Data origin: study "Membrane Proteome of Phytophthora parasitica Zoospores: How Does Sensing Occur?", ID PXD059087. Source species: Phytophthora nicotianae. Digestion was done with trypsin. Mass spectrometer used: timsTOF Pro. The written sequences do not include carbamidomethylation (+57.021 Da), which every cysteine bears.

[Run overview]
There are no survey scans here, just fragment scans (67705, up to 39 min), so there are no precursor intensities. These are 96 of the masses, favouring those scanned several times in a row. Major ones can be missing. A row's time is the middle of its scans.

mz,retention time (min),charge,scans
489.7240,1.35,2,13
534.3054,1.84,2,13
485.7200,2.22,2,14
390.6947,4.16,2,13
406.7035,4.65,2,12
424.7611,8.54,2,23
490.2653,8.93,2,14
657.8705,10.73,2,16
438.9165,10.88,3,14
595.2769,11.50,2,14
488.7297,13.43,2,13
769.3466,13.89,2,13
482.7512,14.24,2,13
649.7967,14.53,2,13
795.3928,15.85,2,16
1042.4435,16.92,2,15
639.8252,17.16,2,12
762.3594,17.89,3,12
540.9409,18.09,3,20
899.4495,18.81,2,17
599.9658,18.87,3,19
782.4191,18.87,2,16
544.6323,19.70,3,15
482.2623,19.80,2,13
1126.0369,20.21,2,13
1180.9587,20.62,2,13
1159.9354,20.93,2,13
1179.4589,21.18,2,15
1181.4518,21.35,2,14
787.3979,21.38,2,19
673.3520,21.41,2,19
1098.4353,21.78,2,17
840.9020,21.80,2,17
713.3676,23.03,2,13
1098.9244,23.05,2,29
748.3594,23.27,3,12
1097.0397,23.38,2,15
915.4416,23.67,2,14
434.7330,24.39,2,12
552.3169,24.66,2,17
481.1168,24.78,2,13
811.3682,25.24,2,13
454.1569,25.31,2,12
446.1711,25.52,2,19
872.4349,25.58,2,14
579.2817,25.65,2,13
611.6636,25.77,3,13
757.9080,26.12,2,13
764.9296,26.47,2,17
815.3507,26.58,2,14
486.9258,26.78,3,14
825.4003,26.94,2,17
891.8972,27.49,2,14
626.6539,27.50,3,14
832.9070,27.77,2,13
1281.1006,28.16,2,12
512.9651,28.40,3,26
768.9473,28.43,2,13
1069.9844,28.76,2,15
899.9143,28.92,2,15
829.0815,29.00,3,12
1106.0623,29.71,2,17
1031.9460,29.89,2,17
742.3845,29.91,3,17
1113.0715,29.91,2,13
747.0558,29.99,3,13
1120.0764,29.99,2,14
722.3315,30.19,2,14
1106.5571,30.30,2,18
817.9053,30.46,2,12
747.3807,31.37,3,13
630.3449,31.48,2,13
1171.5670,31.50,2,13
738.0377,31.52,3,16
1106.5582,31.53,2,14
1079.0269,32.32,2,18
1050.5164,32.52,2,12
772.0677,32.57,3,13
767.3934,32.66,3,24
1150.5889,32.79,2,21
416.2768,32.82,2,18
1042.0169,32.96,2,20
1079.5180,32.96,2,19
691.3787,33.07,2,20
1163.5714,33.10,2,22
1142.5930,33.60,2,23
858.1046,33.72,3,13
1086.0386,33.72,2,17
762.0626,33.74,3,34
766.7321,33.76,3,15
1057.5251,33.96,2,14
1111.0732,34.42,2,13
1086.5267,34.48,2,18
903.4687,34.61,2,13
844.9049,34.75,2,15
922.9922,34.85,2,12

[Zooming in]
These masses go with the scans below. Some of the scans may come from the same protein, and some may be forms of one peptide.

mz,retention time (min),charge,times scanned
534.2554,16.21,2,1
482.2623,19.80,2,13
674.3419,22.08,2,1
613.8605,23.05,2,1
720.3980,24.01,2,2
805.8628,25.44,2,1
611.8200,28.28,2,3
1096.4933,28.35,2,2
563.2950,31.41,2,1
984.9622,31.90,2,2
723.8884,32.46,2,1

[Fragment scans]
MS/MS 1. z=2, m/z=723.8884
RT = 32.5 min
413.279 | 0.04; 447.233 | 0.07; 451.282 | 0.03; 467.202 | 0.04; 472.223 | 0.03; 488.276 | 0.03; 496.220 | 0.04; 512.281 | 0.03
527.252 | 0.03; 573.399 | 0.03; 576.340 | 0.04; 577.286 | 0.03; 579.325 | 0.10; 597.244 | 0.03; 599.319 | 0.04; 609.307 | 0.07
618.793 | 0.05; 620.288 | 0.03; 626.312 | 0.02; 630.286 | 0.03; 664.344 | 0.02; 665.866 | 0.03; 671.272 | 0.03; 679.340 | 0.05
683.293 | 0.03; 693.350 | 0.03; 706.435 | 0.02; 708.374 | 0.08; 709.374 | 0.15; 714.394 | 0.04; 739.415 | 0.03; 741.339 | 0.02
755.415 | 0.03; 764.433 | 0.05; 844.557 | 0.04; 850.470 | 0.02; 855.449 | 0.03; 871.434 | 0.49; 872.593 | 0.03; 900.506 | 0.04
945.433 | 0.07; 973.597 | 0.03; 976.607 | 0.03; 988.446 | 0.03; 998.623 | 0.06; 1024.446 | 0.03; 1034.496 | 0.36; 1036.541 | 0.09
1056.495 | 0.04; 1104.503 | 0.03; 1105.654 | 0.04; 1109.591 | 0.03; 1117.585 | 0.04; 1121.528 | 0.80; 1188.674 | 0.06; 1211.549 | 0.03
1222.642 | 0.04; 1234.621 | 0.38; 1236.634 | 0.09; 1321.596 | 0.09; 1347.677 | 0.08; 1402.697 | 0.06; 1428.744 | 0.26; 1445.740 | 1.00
Peptide call: VLLSYYEQLYR (99%)
Assignments:
mz,ion
579.325,y4
708.374,y5
871.434,y6
1034.496,y7
1121.528,y8
1234.621,y9
1347.677,y10
413.279,b4
576.340,b5
739.415,b6
1109.591,b9
1104.503,y8-NH3
609.307,y9-NH3^2
527.252,LSYY internal

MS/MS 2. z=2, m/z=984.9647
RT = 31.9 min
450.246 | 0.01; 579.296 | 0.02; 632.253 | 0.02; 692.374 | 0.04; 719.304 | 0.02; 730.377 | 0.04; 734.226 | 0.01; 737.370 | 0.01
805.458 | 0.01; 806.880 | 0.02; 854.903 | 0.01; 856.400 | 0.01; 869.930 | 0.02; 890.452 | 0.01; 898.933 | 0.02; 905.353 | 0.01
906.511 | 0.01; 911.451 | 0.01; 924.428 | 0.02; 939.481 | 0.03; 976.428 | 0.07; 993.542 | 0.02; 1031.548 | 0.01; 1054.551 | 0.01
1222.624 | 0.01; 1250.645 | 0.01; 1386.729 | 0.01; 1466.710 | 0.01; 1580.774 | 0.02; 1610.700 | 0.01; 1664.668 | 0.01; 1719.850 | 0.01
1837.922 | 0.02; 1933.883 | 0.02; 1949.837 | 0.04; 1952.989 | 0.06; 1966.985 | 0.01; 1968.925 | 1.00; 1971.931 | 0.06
Peptide call: ATSQDESGEASTLLEQFR (90%)
Assignments:
mz,ion
450.246,y3
579.296,y4
692.374,y5
805.458,y6
906.511,y7
993.542,y8
1250.645,y11
1466.710,y13
898.933,y16^2
632.253,b6
905.353,b9
1968.925,p

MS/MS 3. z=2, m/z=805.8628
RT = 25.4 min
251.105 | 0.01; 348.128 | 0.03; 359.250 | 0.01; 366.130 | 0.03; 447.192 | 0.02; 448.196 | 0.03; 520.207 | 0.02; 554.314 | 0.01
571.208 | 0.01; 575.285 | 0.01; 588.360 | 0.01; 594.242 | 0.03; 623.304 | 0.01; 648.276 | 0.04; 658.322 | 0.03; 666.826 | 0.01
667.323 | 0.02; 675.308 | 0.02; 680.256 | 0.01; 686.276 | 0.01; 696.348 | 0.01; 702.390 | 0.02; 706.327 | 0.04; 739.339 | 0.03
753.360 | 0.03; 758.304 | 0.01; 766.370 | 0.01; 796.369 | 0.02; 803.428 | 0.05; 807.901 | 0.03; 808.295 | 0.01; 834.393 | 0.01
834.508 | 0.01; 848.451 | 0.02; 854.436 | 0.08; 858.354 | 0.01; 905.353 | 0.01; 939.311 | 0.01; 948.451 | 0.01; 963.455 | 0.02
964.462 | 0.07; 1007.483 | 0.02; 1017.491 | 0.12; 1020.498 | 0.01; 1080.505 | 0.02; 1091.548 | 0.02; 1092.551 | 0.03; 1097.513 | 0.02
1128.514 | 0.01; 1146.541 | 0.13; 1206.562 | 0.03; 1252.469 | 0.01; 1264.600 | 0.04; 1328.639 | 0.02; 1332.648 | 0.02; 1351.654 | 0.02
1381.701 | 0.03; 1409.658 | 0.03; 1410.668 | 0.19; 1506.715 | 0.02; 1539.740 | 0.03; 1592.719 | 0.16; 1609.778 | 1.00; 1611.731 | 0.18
Peptide call: AEFGDQCTDDLAIR (90%)
Assignments:
mz,ion
702.390,y6
803.428,y7
963.455,y8
1206.562,y10
520.207,b5
808.295,b7
1252.469,b11

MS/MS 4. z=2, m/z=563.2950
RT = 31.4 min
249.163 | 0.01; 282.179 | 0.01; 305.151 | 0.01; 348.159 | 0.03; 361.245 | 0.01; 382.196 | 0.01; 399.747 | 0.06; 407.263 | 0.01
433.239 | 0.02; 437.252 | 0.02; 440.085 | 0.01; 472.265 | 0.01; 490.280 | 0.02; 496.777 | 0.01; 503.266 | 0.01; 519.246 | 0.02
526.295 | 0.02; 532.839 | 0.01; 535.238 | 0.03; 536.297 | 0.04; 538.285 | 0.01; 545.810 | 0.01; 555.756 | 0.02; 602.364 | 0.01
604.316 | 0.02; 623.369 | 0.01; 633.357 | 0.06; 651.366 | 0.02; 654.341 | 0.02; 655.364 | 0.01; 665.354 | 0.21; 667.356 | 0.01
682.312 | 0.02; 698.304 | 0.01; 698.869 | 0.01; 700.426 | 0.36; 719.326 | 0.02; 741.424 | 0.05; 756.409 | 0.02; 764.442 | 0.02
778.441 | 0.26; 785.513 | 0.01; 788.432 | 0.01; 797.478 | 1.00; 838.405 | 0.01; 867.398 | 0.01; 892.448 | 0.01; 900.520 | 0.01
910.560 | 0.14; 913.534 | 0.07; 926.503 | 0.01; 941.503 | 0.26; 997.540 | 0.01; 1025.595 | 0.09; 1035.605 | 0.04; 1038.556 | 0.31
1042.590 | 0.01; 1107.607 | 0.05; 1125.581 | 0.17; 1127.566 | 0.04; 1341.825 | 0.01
Peptide call: SPYIEEFLK (99%)
Assignments:
mz,ion
407.263,y3
665.354,y5
778.441,y6
941.503,y7
1038.556,y8
348.159,b3
719.326,b6
1125.581,p
519.246,IEEF internal

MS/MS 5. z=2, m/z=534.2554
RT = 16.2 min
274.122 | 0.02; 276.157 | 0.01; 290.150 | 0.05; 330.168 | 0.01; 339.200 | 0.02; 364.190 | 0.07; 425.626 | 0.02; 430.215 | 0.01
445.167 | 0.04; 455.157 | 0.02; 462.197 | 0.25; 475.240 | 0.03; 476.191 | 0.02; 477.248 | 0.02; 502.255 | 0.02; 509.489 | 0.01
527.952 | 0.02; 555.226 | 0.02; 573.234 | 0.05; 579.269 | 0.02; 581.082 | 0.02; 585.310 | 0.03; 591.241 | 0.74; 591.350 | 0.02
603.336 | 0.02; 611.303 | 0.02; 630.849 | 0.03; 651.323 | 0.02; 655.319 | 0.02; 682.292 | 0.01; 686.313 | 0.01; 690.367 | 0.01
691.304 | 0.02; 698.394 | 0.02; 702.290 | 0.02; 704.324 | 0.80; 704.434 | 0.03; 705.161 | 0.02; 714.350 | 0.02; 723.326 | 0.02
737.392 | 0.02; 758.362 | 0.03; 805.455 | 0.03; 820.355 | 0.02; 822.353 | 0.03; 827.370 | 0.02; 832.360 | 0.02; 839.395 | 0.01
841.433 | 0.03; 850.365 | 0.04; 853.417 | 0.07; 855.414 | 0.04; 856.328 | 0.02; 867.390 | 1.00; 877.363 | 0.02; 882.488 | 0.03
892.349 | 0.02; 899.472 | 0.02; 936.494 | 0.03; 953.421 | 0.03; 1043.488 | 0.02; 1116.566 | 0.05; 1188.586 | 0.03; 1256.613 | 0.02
Peptide call: SLYLEGDDR (99%)
Assignments:
mz,ion
290.150,y2
462.197,y4
591.241,y5
704.324,y6
867.390,y7
364.190,b3
445.167,y4-NH3
573.234,y5-H2O
686.313,y6-H2O
850.365,y7-NH3

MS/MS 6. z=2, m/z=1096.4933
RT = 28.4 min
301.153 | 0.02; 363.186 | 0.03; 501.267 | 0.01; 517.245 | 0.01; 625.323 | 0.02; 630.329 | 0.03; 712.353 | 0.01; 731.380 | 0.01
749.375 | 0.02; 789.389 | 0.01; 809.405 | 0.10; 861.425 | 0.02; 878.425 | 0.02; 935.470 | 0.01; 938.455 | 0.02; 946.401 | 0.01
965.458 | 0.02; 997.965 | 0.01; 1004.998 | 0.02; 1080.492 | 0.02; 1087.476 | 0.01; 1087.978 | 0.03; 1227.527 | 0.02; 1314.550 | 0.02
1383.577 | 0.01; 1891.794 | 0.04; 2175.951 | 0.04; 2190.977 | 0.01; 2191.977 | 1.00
Peptide call: SNVISFTESTCDPSYVETR (90%)
Assignments:
mz,ion
1227.527,y10
1314.550,y11
301.153,b3
501.267,b5
749.375,b7
878.425,b8
965.458,b9
630.329,b6-H2O
731.380,b7-H2O
1087.476,p-H2O^2
1087.978,p-NH3^2
2191.977,p

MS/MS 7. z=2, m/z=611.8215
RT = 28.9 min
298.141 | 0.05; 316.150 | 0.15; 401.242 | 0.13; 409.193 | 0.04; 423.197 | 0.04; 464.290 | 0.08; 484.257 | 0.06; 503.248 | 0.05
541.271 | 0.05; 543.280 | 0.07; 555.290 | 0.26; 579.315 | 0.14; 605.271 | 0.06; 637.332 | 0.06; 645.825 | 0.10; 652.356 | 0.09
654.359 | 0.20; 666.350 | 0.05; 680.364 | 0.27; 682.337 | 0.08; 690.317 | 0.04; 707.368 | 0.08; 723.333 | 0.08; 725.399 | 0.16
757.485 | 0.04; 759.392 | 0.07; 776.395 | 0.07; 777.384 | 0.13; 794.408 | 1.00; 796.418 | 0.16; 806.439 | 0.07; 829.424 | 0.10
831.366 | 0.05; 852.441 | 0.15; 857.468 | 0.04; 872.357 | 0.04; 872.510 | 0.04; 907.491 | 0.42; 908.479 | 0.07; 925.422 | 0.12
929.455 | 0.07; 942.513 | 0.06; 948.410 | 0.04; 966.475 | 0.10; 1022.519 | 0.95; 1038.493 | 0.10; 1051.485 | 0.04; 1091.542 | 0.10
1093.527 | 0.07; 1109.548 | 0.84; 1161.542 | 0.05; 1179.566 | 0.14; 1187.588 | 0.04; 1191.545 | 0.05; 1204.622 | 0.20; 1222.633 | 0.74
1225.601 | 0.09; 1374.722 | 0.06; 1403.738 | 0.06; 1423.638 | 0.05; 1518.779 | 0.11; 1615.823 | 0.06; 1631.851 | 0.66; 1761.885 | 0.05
Peptide call: LSDINTDGLFK (99%)
Assignments:
mz,ion
464.290,y4
579.315,y5
680.364,y6
794.408,y7
907.491,y8
1022.519,y9
1109.548,y10
316.150,b3
543.280,b5
929.455,b9
776.395,y7-H2O
777.384,y7-NH3
503.248,y9-NH3^2
1091.542,y10-H2O
298.141,b3-H2O
1222.633,p

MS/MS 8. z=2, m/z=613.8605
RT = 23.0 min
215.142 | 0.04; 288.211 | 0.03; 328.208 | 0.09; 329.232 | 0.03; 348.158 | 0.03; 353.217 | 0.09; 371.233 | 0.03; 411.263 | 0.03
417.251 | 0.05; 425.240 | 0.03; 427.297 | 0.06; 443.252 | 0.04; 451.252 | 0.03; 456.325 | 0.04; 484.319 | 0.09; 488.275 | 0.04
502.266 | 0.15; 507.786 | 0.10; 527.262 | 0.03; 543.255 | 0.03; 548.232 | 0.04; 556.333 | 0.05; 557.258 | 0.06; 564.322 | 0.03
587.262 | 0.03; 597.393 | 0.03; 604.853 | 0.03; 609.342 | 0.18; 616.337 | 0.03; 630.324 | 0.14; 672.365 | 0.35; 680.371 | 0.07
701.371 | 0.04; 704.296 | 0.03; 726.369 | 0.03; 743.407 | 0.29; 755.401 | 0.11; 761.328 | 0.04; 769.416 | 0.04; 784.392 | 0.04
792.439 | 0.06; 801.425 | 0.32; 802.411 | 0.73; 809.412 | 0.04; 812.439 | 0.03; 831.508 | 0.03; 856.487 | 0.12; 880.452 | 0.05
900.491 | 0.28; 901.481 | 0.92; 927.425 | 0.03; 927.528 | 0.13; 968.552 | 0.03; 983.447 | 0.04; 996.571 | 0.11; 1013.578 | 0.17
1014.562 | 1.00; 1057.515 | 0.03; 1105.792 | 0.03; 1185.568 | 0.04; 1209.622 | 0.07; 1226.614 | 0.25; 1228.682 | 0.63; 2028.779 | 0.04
Peptide call: VISAIIQPETR (99%)
Assignments:
mz,ion
502.266,y4
630.324,y5
743.407,y6
856.487,y7
927.528,y8
1014.562,y9
507.786,y9^2
564.322,y10^2
371.233,b4
484.319,b5
597.393,b6
726.369,y6-NH3
353.217,b4-H2O
604.853,p-H2O^2
Probably co-isolated: TLIVEGQAQLR/2 at m/z 614.36, with b2 215.142, b5 556.333, y7 801.425, y8 900.491, y9 1013.578

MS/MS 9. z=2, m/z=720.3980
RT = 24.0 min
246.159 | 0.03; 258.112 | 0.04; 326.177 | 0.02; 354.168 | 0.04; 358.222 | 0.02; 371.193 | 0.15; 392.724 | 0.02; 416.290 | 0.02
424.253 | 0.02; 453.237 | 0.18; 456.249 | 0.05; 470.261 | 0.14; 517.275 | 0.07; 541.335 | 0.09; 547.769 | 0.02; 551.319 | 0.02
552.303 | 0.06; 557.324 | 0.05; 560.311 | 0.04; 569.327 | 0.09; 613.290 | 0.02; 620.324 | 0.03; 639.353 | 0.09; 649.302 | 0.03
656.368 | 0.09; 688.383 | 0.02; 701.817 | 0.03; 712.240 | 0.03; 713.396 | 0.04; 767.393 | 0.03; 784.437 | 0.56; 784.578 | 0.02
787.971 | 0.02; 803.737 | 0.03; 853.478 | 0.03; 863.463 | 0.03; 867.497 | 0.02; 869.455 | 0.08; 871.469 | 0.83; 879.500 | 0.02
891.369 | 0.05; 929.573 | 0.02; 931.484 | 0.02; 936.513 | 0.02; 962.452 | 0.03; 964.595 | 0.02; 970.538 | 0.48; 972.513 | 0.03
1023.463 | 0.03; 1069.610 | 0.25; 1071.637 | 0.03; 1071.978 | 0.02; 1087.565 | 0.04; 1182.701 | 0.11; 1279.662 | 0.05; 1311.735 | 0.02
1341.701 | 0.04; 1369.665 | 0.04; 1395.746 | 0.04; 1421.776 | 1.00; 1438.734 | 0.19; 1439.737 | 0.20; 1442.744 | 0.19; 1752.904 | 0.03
Peptide call: no peptide assigned

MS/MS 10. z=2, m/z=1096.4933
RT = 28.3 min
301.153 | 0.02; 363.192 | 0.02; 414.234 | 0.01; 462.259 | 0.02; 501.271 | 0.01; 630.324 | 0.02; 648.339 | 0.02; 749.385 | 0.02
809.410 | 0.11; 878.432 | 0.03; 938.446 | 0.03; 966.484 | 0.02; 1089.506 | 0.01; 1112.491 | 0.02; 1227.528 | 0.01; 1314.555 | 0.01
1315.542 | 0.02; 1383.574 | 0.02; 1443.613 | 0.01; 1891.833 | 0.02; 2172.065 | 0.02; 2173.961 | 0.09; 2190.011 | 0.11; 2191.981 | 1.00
The same precursor as scan 6 and at about the same time. Shared peaks include that scan's b3, b5, b7, b8, y10 and y11.
Peptide call: SNVISFTESTCDPSYVETR (90%)
Assignments:
mz,ion
1227.528,y10
1314.555,y11
1443.613,y12
1891.833,y16
301.153,b3
414.234,b4
501.271,b5
648.339,b6
749.385,b7
878.432,b8
630.324,b6-H2O
2191.981,p

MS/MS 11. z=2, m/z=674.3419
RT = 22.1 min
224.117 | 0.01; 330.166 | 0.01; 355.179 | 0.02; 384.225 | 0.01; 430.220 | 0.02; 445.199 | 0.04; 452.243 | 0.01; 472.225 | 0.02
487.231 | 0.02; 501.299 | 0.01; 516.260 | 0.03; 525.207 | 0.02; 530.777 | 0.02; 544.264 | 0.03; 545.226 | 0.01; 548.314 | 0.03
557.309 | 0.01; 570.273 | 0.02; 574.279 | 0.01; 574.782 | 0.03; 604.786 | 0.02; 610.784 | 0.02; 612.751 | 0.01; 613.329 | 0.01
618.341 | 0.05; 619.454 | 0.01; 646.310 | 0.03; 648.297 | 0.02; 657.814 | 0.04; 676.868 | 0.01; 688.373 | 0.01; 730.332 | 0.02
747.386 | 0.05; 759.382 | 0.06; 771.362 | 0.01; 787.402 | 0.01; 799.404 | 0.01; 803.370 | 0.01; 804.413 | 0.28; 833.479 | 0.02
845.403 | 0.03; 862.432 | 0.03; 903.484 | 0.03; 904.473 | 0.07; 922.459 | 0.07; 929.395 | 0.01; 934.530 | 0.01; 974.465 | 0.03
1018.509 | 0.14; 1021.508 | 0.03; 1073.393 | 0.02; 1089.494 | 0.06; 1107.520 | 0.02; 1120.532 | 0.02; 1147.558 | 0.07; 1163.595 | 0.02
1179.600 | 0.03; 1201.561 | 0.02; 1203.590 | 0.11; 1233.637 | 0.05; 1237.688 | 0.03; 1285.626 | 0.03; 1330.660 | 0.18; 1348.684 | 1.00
Peptide call: SLEDVGEASEAIK (99%)
Assignments:
mz,ion
618.341,y6
747.386,y7
804.413,y8
903.484,y9
452.243,y9^2
1018.509,y10
1147.558,y11
574.279,y11^2
330.166,b3
445.199,b4
544.264,b5
730.332,b7
1201.561,b12

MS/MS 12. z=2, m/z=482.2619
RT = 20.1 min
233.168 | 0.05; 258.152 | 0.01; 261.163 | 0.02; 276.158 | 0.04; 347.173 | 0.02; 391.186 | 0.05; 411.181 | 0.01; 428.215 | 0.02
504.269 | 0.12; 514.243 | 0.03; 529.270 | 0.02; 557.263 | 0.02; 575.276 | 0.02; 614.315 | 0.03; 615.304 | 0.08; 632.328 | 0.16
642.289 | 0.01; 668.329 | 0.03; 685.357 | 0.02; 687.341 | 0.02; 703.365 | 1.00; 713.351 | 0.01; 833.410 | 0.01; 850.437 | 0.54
Peptide call: LFAEAEKR (25%); or anything else (75%)
Assignments:
mz,ion
632.328,y5
703.365,y6
850.437,y7
261.163,b2
614.315,y5-H2O
615.304,y5-NH3
685.357,y6-H2O
833.410,y7-NH3
233.168,a2

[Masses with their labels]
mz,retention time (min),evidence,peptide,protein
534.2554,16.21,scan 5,SLYLEGDDR,Uncharacterized protein (W2MHS4)
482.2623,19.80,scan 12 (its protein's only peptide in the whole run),LFAEAEKR (only a guess),"Cyclic nucleotide-binding domain-containing protein (W2LXM1), if the peptide is right (rests on one peptide)"
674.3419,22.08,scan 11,SLEDVGEASEAIK,Uncharacterized protein (W2MHS4)
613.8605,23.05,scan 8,VISAIIQPETR,Large ribosomal subunit protein uL24c (A0A0W8CNW9)
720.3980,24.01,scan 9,unassigned,-
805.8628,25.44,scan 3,AEFGDQCTDDLAIR,Large ribosomal subunit protein uL24c (A0A0W8CNW9)
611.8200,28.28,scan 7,LSDINTDGLFK,Large ribosomal subunit protein uL24c (A0A0W8CNW9)
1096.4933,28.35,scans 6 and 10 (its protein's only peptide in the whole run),SNVISFTESTCDPSYVETR,TKL protein kinase (W2GZ00) (rests on one peptide)
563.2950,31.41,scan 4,SPYIEEFLK,Uncharacterized protein (W2MHS4)
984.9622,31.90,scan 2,ATSQDESGEASTLLEQFR,Uncharacterized protein (W2MHS4)
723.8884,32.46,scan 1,VLLSYYEQLYR,Uncharacterized protein (W2MHS4)

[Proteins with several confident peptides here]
- Scans 1, 2, 4, 5 and 11: 5 peptides of Uncharacterized protein (L914_17270, W2MHS4). These scans cover residues 1101-1109, 1177-1189, 1339-1347, 1415-1425 and 1488-1505 of its 1518 residues.
- Scans 3, 7 and 8: 3 peptides of Large ribosomal subunit protein uL24c (AM588_10000994, A0A0W8CNW9). These scans cover residues 202-215, 284-294 and 386-396 of its 476 residues.